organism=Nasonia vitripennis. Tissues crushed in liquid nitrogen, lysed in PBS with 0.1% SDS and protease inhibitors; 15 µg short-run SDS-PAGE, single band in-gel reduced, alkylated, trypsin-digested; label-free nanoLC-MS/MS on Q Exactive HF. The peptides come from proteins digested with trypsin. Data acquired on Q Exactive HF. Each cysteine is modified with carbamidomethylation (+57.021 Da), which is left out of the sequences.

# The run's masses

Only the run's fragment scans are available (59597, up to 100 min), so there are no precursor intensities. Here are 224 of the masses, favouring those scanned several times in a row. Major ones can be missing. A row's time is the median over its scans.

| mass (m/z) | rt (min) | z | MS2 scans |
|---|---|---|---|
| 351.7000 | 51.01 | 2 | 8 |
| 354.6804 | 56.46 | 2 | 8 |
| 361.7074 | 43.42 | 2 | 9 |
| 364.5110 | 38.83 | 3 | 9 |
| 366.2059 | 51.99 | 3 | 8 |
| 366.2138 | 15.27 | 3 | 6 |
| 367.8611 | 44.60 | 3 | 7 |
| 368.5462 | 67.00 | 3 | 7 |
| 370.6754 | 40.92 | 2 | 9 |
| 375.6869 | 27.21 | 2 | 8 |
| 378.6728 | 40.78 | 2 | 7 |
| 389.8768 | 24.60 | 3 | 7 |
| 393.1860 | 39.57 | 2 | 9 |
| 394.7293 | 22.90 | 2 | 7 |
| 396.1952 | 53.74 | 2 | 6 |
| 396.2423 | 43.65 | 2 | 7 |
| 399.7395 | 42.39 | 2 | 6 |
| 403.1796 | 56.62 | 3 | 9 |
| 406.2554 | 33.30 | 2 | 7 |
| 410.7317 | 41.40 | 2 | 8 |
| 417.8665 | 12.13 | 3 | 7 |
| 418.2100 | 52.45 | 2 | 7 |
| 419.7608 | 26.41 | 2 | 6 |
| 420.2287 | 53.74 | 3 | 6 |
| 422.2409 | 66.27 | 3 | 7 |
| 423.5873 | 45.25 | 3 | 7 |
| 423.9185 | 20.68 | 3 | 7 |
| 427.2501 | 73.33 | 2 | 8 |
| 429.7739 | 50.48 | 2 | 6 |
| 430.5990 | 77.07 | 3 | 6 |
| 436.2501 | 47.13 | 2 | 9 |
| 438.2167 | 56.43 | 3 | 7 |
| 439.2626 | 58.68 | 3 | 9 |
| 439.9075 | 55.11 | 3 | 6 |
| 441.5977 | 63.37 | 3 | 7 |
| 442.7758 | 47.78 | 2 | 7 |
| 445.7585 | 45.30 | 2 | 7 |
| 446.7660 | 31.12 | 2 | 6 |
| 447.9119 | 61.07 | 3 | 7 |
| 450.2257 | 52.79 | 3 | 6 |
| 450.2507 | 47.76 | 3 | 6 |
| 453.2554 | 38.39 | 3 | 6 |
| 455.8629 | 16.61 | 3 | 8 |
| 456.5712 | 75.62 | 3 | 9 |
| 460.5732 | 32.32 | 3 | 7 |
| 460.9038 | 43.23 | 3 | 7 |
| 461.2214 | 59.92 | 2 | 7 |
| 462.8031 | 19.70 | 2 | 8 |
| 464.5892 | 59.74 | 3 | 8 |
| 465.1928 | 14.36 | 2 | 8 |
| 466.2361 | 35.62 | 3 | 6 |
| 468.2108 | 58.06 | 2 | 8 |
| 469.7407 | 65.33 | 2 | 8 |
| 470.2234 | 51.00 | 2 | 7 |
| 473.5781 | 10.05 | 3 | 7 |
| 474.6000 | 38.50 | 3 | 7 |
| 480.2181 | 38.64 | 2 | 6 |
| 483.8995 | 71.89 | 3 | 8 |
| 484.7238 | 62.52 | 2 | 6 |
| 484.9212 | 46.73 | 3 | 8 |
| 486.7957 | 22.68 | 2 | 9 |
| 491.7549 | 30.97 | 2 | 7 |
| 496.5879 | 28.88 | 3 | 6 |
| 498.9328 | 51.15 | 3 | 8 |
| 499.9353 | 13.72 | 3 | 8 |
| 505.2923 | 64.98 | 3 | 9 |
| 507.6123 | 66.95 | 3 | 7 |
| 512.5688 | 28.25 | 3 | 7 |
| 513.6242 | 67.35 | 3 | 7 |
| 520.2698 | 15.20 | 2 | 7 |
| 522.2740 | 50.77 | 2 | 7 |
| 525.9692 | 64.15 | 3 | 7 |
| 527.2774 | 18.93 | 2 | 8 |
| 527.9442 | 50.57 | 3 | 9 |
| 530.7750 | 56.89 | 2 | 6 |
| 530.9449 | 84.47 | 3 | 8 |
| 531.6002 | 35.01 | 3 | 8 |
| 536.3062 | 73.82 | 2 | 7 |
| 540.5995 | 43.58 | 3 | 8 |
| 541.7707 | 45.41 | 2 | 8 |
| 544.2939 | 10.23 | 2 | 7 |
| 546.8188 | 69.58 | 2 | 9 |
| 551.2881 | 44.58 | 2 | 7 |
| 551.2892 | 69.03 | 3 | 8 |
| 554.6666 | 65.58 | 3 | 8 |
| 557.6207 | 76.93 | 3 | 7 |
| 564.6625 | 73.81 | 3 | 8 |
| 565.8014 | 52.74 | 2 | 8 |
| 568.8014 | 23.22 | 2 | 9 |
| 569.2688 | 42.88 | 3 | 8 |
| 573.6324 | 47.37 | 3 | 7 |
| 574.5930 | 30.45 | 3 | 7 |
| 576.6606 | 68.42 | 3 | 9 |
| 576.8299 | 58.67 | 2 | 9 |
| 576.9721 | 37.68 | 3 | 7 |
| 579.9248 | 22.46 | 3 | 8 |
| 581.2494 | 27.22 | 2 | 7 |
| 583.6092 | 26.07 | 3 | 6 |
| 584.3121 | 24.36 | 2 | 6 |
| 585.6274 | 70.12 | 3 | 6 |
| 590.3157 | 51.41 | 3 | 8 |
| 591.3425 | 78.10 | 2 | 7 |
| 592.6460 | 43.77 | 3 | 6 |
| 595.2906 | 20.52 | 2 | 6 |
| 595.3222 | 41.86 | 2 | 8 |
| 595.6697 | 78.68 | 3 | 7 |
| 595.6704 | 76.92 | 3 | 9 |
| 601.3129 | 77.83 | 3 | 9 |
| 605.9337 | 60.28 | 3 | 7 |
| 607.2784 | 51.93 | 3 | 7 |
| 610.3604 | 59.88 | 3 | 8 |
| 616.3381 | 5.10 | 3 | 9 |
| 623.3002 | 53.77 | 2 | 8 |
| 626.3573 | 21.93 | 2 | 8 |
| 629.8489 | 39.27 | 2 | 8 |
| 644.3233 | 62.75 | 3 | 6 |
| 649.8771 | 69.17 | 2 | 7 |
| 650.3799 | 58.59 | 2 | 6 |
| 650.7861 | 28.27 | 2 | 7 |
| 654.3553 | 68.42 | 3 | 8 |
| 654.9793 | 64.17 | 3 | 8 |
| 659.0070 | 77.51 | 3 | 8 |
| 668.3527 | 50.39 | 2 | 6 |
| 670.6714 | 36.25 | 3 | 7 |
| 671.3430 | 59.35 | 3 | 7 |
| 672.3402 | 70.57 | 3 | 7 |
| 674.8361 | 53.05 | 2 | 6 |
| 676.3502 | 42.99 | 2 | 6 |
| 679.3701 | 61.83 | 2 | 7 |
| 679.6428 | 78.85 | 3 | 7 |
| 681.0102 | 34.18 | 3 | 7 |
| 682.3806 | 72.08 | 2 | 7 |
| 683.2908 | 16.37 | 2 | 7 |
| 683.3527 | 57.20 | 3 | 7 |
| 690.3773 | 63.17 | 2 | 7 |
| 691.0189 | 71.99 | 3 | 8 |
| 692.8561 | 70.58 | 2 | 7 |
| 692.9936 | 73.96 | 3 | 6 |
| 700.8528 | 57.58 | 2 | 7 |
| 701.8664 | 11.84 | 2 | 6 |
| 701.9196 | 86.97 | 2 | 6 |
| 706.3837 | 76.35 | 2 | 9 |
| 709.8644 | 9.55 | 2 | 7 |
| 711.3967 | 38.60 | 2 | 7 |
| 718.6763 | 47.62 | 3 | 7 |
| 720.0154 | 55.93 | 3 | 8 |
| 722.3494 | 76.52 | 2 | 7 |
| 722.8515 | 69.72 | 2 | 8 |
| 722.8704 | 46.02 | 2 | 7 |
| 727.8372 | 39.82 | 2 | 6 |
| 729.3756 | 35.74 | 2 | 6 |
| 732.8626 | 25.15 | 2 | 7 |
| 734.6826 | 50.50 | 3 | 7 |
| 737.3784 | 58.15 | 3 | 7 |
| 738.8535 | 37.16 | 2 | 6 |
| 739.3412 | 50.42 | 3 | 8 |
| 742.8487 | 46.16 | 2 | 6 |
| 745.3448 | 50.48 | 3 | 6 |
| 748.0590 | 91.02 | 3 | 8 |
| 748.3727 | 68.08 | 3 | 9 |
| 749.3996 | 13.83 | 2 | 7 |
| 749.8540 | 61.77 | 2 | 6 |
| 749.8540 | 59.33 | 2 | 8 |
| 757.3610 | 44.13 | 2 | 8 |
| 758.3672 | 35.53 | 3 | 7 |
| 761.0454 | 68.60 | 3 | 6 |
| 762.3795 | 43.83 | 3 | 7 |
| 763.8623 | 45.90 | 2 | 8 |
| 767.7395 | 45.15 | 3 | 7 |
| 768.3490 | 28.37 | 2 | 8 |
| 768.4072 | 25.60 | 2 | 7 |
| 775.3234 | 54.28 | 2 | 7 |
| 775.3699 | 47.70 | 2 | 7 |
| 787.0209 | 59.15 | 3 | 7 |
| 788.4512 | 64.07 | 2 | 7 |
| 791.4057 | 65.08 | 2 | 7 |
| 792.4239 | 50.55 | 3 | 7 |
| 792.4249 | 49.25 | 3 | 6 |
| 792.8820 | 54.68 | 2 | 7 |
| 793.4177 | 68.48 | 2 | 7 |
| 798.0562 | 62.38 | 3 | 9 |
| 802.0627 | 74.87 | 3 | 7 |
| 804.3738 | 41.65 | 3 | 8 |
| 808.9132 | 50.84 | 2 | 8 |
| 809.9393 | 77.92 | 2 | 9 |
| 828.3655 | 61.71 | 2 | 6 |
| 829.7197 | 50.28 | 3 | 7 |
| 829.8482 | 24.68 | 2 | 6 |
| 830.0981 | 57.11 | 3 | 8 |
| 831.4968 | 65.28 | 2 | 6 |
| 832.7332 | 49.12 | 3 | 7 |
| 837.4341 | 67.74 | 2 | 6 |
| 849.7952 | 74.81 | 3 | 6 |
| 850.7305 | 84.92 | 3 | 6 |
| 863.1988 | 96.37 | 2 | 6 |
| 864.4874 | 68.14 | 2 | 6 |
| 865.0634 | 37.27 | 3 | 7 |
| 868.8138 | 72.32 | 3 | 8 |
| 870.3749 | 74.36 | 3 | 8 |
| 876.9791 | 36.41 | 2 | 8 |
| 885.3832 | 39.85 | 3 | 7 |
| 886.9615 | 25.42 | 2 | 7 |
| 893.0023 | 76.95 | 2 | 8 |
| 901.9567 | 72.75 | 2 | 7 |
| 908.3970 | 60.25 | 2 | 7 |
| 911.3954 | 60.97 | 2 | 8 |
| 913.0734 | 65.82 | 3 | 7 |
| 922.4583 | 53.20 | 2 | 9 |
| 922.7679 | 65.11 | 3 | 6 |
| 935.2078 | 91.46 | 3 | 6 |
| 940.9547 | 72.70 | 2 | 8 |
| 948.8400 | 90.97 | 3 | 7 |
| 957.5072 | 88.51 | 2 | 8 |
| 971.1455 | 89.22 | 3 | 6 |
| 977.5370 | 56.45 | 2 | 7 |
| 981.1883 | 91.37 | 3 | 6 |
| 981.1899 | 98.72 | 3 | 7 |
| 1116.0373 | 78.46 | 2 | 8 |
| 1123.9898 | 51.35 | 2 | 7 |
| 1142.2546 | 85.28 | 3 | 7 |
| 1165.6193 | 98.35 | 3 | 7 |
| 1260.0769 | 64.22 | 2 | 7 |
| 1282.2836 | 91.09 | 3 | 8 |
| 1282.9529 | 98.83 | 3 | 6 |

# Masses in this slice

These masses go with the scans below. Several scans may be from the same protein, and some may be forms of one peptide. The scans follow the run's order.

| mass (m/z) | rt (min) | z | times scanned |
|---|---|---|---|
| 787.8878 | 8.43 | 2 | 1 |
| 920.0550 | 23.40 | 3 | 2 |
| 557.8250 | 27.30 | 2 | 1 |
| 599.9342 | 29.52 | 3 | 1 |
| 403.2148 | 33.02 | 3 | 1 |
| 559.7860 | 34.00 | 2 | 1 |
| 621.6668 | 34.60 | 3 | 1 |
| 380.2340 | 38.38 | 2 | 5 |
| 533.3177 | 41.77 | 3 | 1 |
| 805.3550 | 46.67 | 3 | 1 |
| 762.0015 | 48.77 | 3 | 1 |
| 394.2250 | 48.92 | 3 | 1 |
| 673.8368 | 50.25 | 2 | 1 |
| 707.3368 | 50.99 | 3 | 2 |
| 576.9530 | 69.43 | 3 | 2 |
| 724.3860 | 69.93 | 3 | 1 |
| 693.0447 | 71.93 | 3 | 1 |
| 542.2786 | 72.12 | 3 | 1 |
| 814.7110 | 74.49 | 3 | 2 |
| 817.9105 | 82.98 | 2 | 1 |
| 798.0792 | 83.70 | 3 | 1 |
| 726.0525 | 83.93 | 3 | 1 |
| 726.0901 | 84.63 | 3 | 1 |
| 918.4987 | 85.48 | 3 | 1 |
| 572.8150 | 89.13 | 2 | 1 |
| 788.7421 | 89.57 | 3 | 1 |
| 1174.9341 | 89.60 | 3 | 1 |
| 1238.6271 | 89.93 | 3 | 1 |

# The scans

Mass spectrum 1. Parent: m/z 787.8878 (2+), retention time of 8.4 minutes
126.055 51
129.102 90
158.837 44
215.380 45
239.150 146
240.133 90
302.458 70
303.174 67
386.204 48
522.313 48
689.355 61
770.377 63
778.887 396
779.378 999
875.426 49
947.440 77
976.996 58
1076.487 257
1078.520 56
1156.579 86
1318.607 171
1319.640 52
Best hit: QKEIEEEKEEQR
Confidence: 0.99
Protein: Intersectin-1 (A0A7M7QKQ7)
Fragment annotation: b_2-H2O = 239.150, b_2-NH3 = 240.133, y_2 = 303.174, b_3 = 386.204, y_5 = 689.355, precursor-H2O++ = 778.887, precursor-NH3++ = 779.378, y_7 = 947.440, y_8 = 1076.487, y_10 = 1318.607

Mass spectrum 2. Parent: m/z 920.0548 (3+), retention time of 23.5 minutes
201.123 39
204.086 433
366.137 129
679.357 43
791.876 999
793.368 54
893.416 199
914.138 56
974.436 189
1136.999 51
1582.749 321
Best hit: none found

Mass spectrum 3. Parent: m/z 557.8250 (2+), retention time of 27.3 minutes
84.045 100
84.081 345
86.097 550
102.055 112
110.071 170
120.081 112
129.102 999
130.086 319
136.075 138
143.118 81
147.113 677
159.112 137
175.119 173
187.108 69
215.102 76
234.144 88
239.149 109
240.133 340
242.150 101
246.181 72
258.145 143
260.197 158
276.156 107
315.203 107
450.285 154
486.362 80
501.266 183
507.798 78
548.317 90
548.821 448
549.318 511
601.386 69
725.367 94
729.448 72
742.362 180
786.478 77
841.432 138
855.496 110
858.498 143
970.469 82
Best hit: QKEQDILLK
Confidence: 0.99
Protein: Intersectin-1 (A0A7M7QKQ7)
Fragment annotation: E-H2O immonium = 84.045, K-NH3 immonium = 84.081, L/I immonium = 86.097, E immonium = 102.055, y_1-H2O = 129.102, y_1-NH3 = 130.086, y_1 = 147.113, b_2-H2O = 239.149, b_2-NH3 = 240.133, int. KE = 258.145, y_2 = 260.197, y_4 = 486.362, precursor-H2O++ = 548.821, precursor-NH3++ = 549.318, y_5 = 601.386, y_6 = 729.448, b_6 = 742.362, y_7 = 858.498

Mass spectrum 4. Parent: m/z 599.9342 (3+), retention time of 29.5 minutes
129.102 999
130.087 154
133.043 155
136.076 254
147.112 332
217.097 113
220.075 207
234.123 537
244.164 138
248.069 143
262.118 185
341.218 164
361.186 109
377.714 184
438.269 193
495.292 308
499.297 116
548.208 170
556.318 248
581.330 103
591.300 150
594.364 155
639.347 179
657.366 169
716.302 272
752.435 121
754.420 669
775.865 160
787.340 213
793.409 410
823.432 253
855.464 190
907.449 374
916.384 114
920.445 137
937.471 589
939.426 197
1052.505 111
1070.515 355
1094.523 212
Best hit: CSYECDKTPTGPLNR
Confidence: 0.90
Protein: Tropomodulin (A0A7M7T6F5)
Fragment annotation: a_1 = 133.043, Y immonium = 136.076, a_2 = 220.075, b_2 = 248.069, y_7++ = 377.714, y_4 = 499.297, y_5 = 556.318, y_6 = 657.366, y_7 = 754.420, y_13++ = 775.865, y_8 = 855.464
Probably mixed in: NFNNDVGPPPK (2+), giving y_1 = 147.112, y_2 = 244.164, b_2 = 262.118, y_3 = 341.218, y_4 = 438.269, y_5 = 495.292, y_8 = 823.432, y_9 = 937.471

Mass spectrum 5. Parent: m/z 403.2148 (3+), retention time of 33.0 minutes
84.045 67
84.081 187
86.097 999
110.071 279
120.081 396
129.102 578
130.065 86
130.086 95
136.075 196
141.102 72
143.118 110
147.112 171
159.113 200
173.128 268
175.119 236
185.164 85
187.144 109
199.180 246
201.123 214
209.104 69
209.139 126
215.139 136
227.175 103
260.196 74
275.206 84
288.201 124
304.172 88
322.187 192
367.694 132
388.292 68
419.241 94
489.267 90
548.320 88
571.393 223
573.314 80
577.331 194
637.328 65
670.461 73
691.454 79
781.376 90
Best hit: none found
Several fragments fit a peptide of similar m/z: HALPPGFVLKK (3+), giving y_1 = 147.112, b_2 = 209.104, y_2 = 275.206, b_3 = 322.187, y_3 = 388.292, b_4 = 419.241, b_6 = 573.314, y_6 = 691.454

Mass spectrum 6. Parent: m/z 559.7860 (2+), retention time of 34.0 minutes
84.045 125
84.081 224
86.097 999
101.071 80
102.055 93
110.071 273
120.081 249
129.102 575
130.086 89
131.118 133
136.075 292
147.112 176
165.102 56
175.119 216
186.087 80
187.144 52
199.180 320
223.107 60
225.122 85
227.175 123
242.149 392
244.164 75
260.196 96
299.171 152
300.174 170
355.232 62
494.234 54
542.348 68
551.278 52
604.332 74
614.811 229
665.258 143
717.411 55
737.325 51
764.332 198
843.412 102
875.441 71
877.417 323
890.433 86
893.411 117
Best hit: IQIVCAGSDR
Confidence: 0.90
Protein: Nucleoporin Nup37 (100122854, A0A7M7GGB0)
Fragment annotation: Q-NH3 immonium = 84.045, L/I immonium = 86.097, Q immonium = 101.071, y_1 = 175.119, b_2-NH3 = 225.122, b_2 = 242.149, b_3 = 355.232, y_9-H2O++ = 494.234, y_7 = 764.332, y_8 = 877.417

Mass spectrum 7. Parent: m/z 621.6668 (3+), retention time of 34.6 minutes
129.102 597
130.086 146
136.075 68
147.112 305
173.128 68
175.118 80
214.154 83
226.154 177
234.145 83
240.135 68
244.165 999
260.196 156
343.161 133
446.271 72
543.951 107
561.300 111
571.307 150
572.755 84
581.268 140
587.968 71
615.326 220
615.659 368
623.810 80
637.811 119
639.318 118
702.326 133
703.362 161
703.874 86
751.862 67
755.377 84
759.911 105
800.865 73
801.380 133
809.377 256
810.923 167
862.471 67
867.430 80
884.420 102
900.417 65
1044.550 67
Best hit: QLVARPDVVEGHDVTAR at M+1
Confidence: 0.85
Protein: PSP proline-rich domain-containing protein (100118690, A0A7M7H918)
Fragment annotation: y_1 = 175.118, a_2 = 214.154, y_4 = 446.271, y_5 = 561.300, precursor-H2O+++ = 615.326, precursor-NH3+++ = 615.659, y_7 = 755.377, y_15++ = 810.923, b_8-NH3 = 862.471, y_8 = 884.420

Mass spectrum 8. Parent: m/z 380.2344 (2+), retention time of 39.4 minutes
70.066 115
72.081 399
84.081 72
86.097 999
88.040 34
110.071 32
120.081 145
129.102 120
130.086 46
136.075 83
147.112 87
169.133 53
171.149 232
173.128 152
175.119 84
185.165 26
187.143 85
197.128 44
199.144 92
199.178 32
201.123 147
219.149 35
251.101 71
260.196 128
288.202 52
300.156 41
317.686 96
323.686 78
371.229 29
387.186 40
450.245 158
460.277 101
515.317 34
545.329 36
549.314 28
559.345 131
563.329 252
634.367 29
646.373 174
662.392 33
Best hit: LSVAELK
Confidence: 0.95
Protein: PSP proline-rich domain-containing protein (100118690, A0A7M7H918)
Fragment annotation: V immonium = 72.081, K-NH3 immonium = 84.081, L/I immonium = 86.097, y_1-H2O = 129.102, y_1-NH3 = 130.086, y_1 = 147.112, a_2 = 173.128, b_2 = 201.123, y_2 = 260.196, int. VAE = 300.156, y_6++ = 323.686, b_4 = 371.229, int. SVAE = 387.186, y_4 = 460.277, y_5 = 559.345, y_6 = 646.373

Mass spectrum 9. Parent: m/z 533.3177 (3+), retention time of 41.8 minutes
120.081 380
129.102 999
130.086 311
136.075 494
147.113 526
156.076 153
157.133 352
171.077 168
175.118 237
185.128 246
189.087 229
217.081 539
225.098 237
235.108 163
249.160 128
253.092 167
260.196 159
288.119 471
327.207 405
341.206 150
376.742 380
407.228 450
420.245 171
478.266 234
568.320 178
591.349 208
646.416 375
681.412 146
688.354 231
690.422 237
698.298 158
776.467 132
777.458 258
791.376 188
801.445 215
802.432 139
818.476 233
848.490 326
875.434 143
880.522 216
Best hit: GRKPEIVQVIAPYK
Confidence: 0.99
Protein: Intersectin-1 (A0A7M7QKQ7)
Fragment annotation: y_1-H2O = 129.102, y_1-NH3 = 130.086, Y immonium = 136.075, y_1 = 147.113, b_6++ = 341.206, y_3 = 407.228, y_4 = 478.266, b_5 = 568.320, y_5 = 591.349, y_6 = 690.422, y_7-NH3 = 801.445, y_7 = 818.476
Probably mixed in: TDAMIITATK (2+), giving b_2 = 217.081, b_3 = 288.119, y_4 = 420.245, y_6 = 646.416, y_7 = 777.458, y_8 = 848.490

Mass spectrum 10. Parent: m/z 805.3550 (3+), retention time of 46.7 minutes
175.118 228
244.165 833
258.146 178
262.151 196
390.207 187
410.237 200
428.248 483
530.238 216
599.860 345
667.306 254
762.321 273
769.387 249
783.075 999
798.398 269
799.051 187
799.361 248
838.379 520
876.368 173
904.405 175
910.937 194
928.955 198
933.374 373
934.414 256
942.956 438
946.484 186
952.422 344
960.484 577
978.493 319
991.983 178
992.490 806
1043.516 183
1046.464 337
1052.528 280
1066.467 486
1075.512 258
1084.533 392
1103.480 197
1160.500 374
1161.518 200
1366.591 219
Best hit: GGNRDFDNGLGGWNNGNNYQSR at M+2
Confidence: 0.99
Protein: RRM domain-containing protein (100115988, A0A7M7H952)
Fragment annotation: y_1 = 175.118, y_2 = 262.151, y_3 = 390.207, y_5 = 667.306, b_7 = 762.321, y_7 = 838.379, b_8 = 876.368, b_9 = 933.374, y_8-H2O = 934.414, y_8 = 952.422, b_10 = 1046.464, y_9 = 1066.467, b_11 = 1103.480, b_12 = 1160.500, y_12 = 1366.591

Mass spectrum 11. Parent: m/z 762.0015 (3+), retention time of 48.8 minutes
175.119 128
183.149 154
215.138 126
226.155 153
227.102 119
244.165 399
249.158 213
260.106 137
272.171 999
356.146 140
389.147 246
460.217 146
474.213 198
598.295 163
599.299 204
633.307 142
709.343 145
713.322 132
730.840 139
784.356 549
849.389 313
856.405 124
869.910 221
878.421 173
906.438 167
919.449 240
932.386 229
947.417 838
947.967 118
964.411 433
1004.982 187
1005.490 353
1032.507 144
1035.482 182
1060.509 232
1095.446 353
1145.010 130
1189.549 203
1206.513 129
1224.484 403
Best hit: EGRPSGEAYIEMDSEEDIEK
Confidence: 0.90
Protein: RRM domain-containing protein (100115988, A0A7M7H952)
Fragment annotation: b_9++ = 474.213, y_5 = 633.307, b_7 = 713.322, b_8 = 784.356, y_7 = 849.389, b_9 = 947.417, y_8 = 964.411, a_10 = 1032.507, b_10 = 1060.509, y_9 = 1095.446, b_11 = 1189.549, y_10 = 1224.484

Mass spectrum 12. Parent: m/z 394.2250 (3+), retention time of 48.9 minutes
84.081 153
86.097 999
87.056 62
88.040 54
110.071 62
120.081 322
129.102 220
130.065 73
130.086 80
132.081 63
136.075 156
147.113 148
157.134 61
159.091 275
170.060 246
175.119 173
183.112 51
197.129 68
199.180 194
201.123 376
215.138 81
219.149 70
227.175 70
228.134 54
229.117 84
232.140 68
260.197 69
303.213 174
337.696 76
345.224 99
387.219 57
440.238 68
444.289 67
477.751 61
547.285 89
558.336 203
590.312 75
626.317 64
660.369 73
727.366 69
Best hit: LLGGLTWHQR
Confidence: 0.99
Protein: Nucleoporin Nup37 (100122854, A0A7M7GGB0)
Fragment annotation: L/I immonium = 86.097, H immonium = 110.071, W immonium = 159.091, y_1 = 175.119, a_2 = 199.180, b_2 = 227.175, int. LGG = 228.134, y_3 = 440.238, y_8++ = 477.751, y_4 = 626.317, y_5 = 727.366

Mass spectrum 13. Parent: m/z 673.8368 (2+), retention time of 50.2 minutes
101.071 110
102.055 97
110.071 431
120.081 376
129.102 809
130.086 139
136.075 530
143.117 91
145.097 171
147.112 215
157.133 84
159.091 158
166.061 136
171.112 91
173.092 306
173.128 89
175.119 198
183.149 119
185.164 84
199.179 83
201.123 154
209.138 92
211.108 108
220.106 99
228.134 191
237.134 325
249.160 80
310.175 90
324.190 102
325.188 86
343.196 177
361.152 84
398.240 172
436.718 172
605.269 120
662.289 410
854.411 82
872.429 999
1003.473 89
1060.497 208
Best hit: TALGMPIGPSCNK at M+1
Confidence: 0.99
Protein: PSP proline-rich domain-containing protein (100118690, A0A7M7H918)
Fragment annotation: y_1-H2O = 129.102, y_1-NH3 = 130.086, a_2 = 145.097, y_1 = 147.112, b_2 = 173.092, b_4-H2O = 325.188, b_4 = 343.196, y_8++ = 436.718, y_5 = 605.269, y_6 = 662.289, y_8-H2O = 854.411, y_8 = 872.429, y_9 = 1003.473, y_10 = 1060.497

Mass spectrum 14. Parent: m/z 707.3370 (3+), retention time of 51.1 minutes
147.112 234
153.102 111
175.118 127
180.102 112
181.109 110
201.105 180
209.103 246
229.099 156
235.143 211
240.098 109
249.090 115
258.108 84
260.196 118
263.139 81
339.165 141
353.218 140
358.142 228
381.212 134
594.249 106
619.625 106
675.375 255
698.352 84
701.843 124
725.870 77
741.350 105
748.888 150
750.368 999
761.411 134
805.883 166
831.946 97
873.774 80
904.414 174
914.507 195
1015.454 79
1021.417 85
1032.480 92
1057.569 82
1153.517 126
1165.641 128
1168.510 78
Best hit: VYPMEPPNDTDVDETIKR at M+1
Confidence: 0.85
Protein: Tropomodulin (A0A7M7T6F5)
Fragment annotation: y_1 = 175.118, a_2 = 235.143, b_2 = 263.139, int. PME = 358.142, y_6++ = 381.212, y_16+++ = 619.625, y_12++ = 701.843, y_13++ = 750.368, y_6 = 761.411, y_14-H2O++ = 805.883

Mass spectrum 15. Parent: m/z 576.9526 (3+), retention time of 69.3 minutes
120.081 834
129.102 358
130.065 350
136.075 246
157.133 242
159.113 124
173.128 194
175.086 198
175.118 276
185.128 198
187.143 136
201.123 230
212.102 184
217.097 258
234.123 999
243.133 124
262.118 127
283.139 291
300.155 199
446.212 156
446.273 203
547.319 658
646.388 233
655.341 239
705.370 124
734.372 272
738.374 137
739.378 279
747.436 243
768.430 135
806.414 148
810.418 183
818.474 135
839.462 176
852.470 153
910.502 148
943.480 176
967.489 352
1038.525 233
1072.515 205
Best hit: none found
Several fragments fit a peptide of similar m/z: KATPQEIAAATVTALSR (3+), giving y_1 = 175.118, y_4 = 446.273, y_5 = 547.319, y_6 = 646.388, b_6 = 655.341, y_7 = 747.436, b_7 = 768.430, y_8 = 818.474, b_8 = 839.462, b_9 = 910.502

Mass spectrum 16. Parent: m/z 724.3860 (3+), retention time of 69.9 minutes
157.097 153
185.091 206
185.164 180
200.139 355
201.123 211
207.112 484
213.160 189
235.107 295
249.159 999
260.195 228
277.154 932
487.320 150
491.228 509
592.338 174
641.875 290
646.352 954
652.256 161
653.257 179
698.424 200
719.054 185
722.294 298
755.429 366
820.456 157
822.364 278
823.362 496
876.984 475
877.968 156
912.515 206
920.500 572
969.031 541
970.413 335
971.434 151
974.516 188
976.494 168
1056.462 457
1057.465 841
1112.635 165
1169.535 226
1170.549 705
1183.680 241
Best hit: FSPSNENLVASIGRPDNILK
Confidence: 0.99
Protein: Nucleoporin Nup37 (100122854, A0A7M7GGB0)
Fragment annotation: a_2 = 207.112, b_2 = 235.107, y_2 = 260.195, y_4 = 487.320, y_11++ = 592.338, y_12++ = 641.875, y_18+++ = 646.352, y_13++ = 698.424, y_14++ = 755.429, y_16++ = 876.984, y_8 = 912.515, y_17++ = 920.500, y_18++ = 969.031, b_9-NH3 = 971.434, y_10 = 1112.635, y_11 = 1183.680

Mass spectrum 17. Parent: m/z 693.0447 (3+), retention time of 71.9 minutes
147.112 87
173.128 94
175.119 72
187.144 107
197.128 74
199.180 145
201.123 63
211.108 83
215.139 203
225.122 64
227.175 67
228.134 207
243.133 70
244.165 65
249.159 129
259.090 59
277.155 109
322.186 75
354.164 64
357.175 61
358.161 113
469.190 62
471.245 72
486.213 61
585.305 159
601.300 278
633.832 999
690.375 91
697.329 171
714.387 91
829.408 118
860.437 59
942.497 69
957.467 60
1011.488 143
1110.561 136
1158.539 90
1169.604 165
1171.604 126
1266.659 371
Best hit: VQEEVILPPGLEHSFVQR
Confidence: 0.90
Protein: PSP proline-rich domain-containing protein (100118690, A0A7M7H918)
Fragment annotation: y_1 = 175.119, int. IL-CO = 199.180, b_2-NH3 = 211.108, int. LE-CO = 215.139, int. LE-H2O = 225.122, int. IL = 227.175, b_2 = 228.134, int. LE = 243.133, int. EE = 259.090, b_3 = 357.175, int. EEV = 358.161, b_4-NH3 = 469.190, int. EEVI = 471.245, b_4 = 486.213, y_10++ = 585.305, y_11++ = 633.832, y_12++ = 690.375, y_10 = 1169.604, y_11 = 1266.659

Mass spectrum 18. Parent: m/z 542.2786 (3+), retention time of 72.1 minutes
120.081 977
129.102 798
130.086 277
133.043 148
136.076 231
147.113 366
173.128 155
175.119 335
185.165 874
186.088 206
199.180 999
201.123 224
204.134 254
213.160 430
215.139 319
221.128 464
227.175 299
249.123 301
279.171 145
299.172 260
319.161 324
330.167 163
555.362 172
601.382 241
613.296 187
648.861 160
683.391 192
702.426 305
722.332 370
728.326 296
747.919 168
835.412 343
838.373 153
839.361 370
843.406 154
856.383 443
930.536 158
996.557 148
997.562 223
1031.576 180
Best hit: no reliable match

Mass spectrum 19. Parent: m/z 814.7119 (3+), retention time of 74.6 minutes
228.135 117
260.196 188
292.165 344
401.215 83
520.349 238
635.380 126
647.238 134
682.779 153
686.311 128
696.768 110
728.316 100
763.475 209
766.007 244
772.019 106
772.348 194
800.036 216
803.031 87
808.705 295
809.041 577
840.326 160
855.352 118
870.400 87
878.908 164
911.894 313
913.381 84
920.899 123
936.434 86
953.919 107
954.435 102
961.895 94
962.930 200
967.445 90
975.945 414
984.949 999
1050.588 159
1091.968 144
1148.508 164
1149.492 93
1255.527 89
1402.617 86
Best hit: no confident match

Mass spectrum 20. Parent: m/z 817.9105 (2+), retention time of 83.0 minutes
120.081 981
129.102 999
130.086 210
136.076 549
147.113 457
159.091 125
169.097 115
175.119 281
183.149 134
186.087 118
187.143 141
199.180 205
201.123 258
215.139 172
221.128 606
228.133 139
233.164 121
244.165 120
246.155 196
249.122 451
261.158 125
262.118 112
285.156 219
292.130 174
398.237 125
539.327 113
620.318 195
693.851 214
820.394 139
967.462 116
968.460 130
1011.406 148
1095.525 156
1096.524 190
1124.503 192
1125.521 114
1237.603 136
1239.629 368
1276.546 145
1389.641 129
Best hit: NAVLLLADDAGFEMR
Confidence: 0.90
Protein: N-sulfoglucosamine sulfohydrolase (100119668, A0A7M7GF08)
Fragment annotation: F immonium = 120.081, y_1 = 175.119, b_2 = 186.087, b_3 = 285.156, b_4 = 398.237, y_9 = 1011.406, y_10 = 1124.503, y_11 = 1237.603

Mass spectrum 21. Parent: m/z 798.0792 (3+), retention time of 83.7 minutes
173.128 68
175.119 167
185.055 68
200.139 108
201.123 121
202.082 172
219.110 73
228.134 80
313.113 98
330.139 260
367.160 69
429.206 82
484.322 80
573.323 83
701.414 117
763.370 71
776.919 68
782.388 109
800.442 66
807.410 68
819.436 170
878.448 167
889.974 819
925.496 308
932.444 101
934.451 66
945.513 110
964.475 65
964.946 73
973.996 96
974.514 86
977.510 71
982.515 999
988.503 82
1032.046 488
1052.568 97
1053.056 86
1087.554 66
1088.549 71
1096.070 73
Best hit: SNQVNAPEYLFLISDLAGERR
Confidence: 0.90
Protein: Protein strawberry notch (A0A7M7PU40)
Fragment annotation: int. IS-CO = 173.128, y_1 = 175.119, b_2-NH3 = 185.055, int. QV-CO = 200.139, int. IS = 201.123, b_2 = 202.082, int. QV = 228.134, b_3-NH3 = 313.113, b_3 = 330.139, b_4 = 429.206, y_6 = 701.414, y_13++ = 776.919, y_15++ = 889.974, y_16++ = 925.496, y_17-NH3++ = 973.996, y_17++ = 982.515, y_18++ = 1032.046, y_19-NH3++ = 1087.554, y_19++ = 1096.070

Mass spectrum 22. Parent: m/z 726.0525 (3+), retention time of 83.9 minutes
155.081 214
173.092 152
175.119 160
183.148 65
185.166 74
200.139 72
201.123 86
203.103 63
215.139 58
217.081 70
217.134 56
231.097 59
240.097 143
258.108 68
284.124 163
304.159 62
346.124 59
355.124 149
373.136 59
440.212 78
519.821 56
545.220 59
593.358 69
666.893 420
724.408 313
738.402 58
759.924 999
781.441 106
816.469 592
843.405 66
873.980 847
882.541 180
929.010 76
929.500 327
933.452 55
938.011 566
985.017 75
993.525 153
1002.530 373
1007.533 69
Best hit: ATEQDIADFFRPLSPISIR
Confidence: 0.99
Protein: RRM domain-containing protein (100115988, A0A7M7H952)
Fragment annotation: b_2-H2O = 155.081, b_2 = 173.092, y_1 = 175.119, int. LS = 201.123, int. TE-CO = 203.103, int. TE = 231.097, int. EQ-H2O = 240.097, int. EQ = 258.108, b_3-H2O = 284.124, int. EQD-H2O = 355.124, int. EQD = 373.136, y_9++ = 519.821, b_5 = 545.220, y_10++ = 593.358, y_11++ = 666.893, y_12++ = 724.408, y_13++ = 759.924, y_14++ = 816.469, y_15++ = 873.980, y_8 = 882.541, y_16-H2O++ = 929.010, y_16-NH3++ = 929.500, y_16++ = 938.011, y_17-H2O++ = 993.525, y_17++ = 1002.530

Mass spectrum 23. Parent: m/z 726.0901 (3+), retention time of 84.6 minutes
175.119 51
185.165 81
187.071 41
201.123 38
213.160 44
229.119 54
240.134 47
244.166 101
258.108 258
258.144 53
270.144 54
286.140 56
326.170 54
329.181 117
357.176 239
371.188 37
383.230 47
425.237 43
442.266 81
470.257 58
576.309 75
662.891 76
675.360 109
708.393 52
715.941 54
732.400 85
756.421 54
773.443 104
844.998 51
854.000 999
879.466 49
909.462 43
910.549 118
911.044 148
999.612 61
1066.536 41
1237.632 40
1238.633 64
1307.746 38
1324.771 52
Best hit: AGEVIPTALPLDLIPPTFRR
Confidence: 0.90
Protein: Intersectin-1 (A0A7M7QKQ7)
Fragment annotation: y_1 = 175.119, int. VI-CO = 185.165, int. GE = 187.071, int. EV-CO = 201.123, int. VI = 213.160, int. EV = 229.119, b_3 = 258.108, int. PTA = 270.144, int. GEV = 286.140, int. PLD = 326.170, a_4 = 329.181, b_4 = 357.176, int. IPTA = 383.230, a_5 = 442.266, b_5 = 470.257, y_11++ = 662.891, y_6-NH3 = 756.421, y_6 = 773.443, y_15-H2O++ = 844.998, y_15++ = 854.000, y_16++ = 910.549, y_16++ isotope = 911.044, y_8 = 999.612, y_11-NH3 = 1307.746, y_11 = 1324.771

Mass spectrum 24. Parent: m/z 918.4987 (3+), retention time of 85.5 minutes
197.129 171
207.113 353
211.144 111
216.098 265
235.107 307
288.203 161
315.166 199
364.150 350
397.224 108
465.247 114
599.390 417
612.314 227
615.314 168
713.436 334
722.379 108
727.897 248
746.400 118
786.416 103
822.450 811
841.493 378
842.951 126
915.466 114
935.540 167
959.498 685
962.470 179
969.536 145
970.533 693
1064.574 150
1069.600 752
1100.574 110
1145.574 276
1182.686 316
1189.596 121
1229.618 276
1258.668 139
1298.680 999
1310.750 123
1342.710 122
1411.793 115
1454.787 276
Best hit: SQVLGNKIEMEITQLVEQNPTLLR
Confidence: 0.99
Protein: Tropomodulin (A0A7M7T6F5)
Fragment annotation: b_2 = 216.098, y_2 = 288.203, b_3 = 315.166, y_5 = 599.390, b_11++ = 615.314, y_6 = 713.436, b_13++ = 722.379, b_14++ = 786.416, y_7 = 841.493, b_15++ = 842.951, b_9 = 969.536, y_8 = 970.533, y_9 = 1069.600, b_10 = 1100.574, y_10 = 1182.686, b_11 = 1229.618, y_11 = 1310.750, b_12 = 1342.710, y_12 = 1411.793

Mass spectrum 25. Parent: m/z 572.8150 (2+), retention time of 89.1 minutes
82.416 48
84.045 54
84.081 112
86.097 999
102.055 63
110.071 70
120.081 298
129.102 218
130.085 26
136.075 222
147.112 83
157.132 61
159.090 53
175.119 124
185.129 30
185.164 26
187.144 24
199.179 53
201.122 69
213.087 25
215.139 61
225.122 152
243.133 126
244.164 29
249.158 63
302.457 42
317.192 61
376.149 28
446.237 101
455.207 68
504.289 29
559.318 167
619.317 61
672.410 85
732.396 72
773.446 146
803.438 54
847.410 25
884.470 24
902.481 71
Best hit: [+42.0106]-SLETLLEAAR
Confidence: 0.99
Protein: Max-binding protein MNT (A0A7M7QH39)
Fragment annotation: E-H2O immonium = 84.045, L/I immonium = 86.097, a_1 = 102.055, y_1 = 175.119, a_2 = 215.139, b_2-H2O = 225.122, b_2 = 243.133, y_3 = 317.192, y_4 = 446.237, b_4-H2O = 455.207, y_5 = 559.318, y_6 = 672.410, y_7 = 773.446, y_8-H2O = 884.470, y_8 = 902.481

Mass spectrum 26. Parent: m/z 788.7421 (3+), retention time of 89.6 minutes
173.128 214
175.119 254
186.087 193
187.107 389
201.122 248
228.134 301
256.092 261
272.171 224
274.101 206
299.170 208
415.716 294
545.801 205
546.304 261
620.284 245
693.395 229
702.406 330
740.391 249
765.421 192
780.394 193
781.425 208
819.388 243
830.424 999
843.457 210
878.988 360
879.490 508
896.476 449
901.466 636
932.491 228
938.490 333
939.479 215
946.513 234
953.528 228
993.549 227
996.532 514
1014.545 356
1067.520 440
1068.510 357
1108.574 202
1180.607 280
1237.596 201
Best hit: SVEPIFKELQQMLTEWQQK at M+2
Confidence: 0.35
Alternatives: SVEPIFKELQ[+0.9840]QMLTEWQQK at M+1, 0.05
A deamidated peptide is hard to tell from a heavier isotope of the unmodified one.
Protein: N-sulfoglucosamine sulfohydrolase (100119668, A0A7M7GF08), if the peptide is right
Fragment annotation, taking the likeliest candidate: b_2 = 187.107, y_6 = 819.388, y_7 = 932.491, b_18++ = 1108.574

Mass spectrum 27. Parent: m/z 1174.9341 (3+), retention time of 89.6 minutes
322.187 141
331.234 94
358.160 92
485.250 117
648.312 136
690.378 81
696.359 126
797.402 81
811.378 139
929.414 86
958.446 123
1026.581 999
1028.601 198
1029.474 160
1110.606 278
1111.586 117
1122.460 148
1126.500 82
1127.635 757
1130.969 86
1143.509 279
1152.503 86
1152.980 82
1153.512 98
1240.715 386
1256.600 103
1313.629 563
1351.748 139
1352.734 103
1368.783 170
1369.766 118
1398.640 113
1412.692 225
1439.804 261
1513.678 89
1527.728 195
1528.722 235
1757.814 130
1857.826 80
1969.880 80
Best hit: LYGKDLSEYDDVDVDELLAQLTPEEINILAK at M+1
Confidence: 0.90
Protein: Tropomodulin (A0A7M7T6F5)
Fragment annotation: y_3 = 331.234, int. DEL = 358.160, b_6 = 690.378, int. PEEINI = 696.359, y_9 = 1026.581, y_10-NH3 = 1110.606, y_10 = 1127.635, y_11 = 1240.715, y_12-NH3 = 1351.748, y_12 = 1368.783, b_12 = 1398.640, y_13 = 1439.804, b_13 = 1513.678, b_17 = 1969.880

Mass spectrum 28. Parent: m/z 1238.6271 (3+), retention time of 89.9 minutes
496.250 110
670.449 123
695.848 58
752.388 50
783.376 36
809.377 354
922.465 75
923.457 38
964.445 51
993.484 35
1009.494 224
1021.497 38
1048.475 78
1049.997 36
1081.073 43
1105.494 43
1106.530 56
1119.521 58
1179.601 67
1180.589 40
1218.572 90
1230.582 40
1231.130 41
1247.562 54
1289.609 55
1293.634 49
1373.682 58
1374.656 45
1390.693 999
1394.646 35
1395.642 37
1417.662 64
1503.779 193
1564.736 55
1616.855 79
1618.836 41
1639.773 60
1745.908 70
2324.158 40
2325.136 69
Best hit: GLPFGCSKEEIAQFFSGLEILPNGISLPTDYTGR
Confidence: 0.90
Protein: RRM domain-containing protein (100115988, A0A7M7H952)
Fragment annotation: y_4 = 496.250, y_13++ = 695.848, y_14++ = 752.388, y_7 = 809.377, y_8 = 922.465, y_9 = 1009.494, b_10 = 1105.494, y_11 = 1179.601, b_11 = 1218.572, b_12 = 1289.609, y_12 = 1293.634, y_13-NH3 = 1373.682, y_13 = 1390.693, b_13 = 1417.662, y_14 = 1503.779, b_14 = 1564.736, y_15 = 1616.855, y_16 = 1745.908, b_21 = 2324.158

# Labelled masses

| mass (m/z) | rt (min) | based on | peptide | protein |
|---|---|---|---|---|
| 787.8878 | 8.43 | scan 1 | QKEIEEEKEEQR | Intersectin-1 (A0A7M7QKQ7) |
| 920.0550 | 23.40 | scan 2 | unknown | - |
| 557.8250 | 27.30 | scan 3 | QKEQDILLK | Intersectin-1 (A0A7M7QKQ7) |
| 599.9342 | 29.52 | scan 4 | CSYECDKTPTGPLNR | Tropomodulin (A0A7M7T6F5) |
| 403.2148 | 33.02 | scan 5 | unknown | - |
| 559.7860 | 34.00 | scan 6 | IQIVCAGSDR | Nucleoporin Nup37 (A0A7M7GGB0) |
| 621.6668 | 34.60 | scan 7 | QLVARPDVVEGHDVTAR at M+1 | PSP proline-rich domain-containing protein (A0A7M7H918) |
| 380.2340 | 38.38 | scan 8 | LSVAELK | PSP proline-rich domain-containing protein (A0A7M7H918) |
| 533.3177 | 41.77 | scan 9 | GRKPEIVQVIAPYK | Intersectin-1 (A0A7M7QKQ7) |
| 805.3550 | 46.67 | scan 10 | GGNRDFDNGLGGWNNGNNYQSR at M+2 | RRM domain-containing protein (A0A7M7H952) |
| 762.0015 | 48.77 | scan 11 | EGRPSGEAYIEMDSEEDIEK | RRM domain-containing protein (A0A7M7H952) |
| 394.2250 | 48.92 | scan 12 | LLGGLTWHQR | Nucleoporin Nup37 (A0A7M7GGB0) |
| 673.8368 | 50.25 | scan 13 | TALGMPIGPSCNK at M+1 | PSP proline-rich domain-containing protein (A0A7M7H918) |
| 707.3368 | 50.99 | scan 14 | VYPMEPPNDTDVDETIKR at M+1 | Tropomodulin (A0A7M7T6F5) |
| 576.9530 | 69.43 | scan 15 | unknown | - |
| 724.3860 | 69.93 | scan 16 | FSPSNENLVASIGRPDNILK | Nucleoporin Nup37 (A0A7M7GGB0) |
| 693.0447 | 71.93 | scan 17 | VQEEVILPPGLEHSFVQR | PSP proline-rich domain-containing protein (A0A7M7H918) |
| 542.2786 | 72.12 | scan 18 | unknown | - |
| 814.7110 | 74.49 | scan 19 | unknown | - |
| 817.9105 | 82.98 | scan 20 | NAVLLLADDAGFEMR | N-sulfoglucosamine sulfohydrolase (A0A7M7GF08) |
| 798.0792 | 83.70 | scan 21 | SNQVNAPEYLFLISDLAGERR | Protein strawberry notch (A0A7M7PU40) |
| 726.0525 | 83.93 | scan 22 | ATEQDIADFFRPLSPISIR | RRM domain-containing protein (A0A7M7H952) |
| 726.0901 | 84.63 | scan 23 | AGEVIPTALPLDLIPPTFRR | Intersectin-1 (A0A7M7QKQ7) |
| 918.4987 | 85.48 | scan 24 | SQVLGNKIEMEITQLVEQNPTLLR | Tropomodulin (A0A7M7T6F5) |
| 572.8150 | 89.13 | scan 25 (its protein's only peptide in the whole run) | [+42.0106]-SLETLLEAAR | Max-binding protein MNT (A0A7M7QH39) (rests on one peptide) |
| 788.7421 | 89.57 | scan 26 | SVEPIFKELQQMLTEWQQK at M+2 (only a guess) | N-sulfoglucosamine sulfohydrolase (A0A7M7GF08), if the peptide is right |
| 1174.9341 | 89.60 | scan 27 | LYGKDLSEYDDVDVDELLAQLTPEEINILAK at M+1 | Tropomodulin (A0A7M7T6F5) |
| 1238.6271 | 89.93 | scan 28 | GLPFGCSKEEIAQFFSGLEILPNGISLPTDYTGR | RRM domain-containing protein (A0A7M7H952) |

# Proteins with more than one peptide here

- Scans 1, 3, 9 and 23: 4 peptides of Intersectin-1 (A0A7M7QKQ7). These scans cover residues 501-520, 612-623, 658-666 and 1192-1205 of its 1874 residues.
- Scans 4, 14, 24 and 27: 4 peptides of Tropomodulin (A0A7M7T6F5). These scans cover residues 80-110, 125-139, 253-270 and 373-396 of its 473 residues.
- Scans 6, 12 and 16: 3 peptides of Nucleoporin Nup37 (100122854, A0A7M7GGB0). These scans cover residues 257-276 and 293-312 of its 322 residues.
- Scans 7, 8, 13 and 17: 4 peptides of PSP proline-rich domain-containing protein (100118690, A0A7M7H918). These scans cover residues 2-19, 181-204 and 336-348 of its 632 residues.
- Scans 10, 11, 22 and 28: 4 peptides of RRM domain-containing protein (100115988, A0A7M7H952). These scans cover residues 52-71, 119-152, 237-258 and 307-325 of its 563 residues.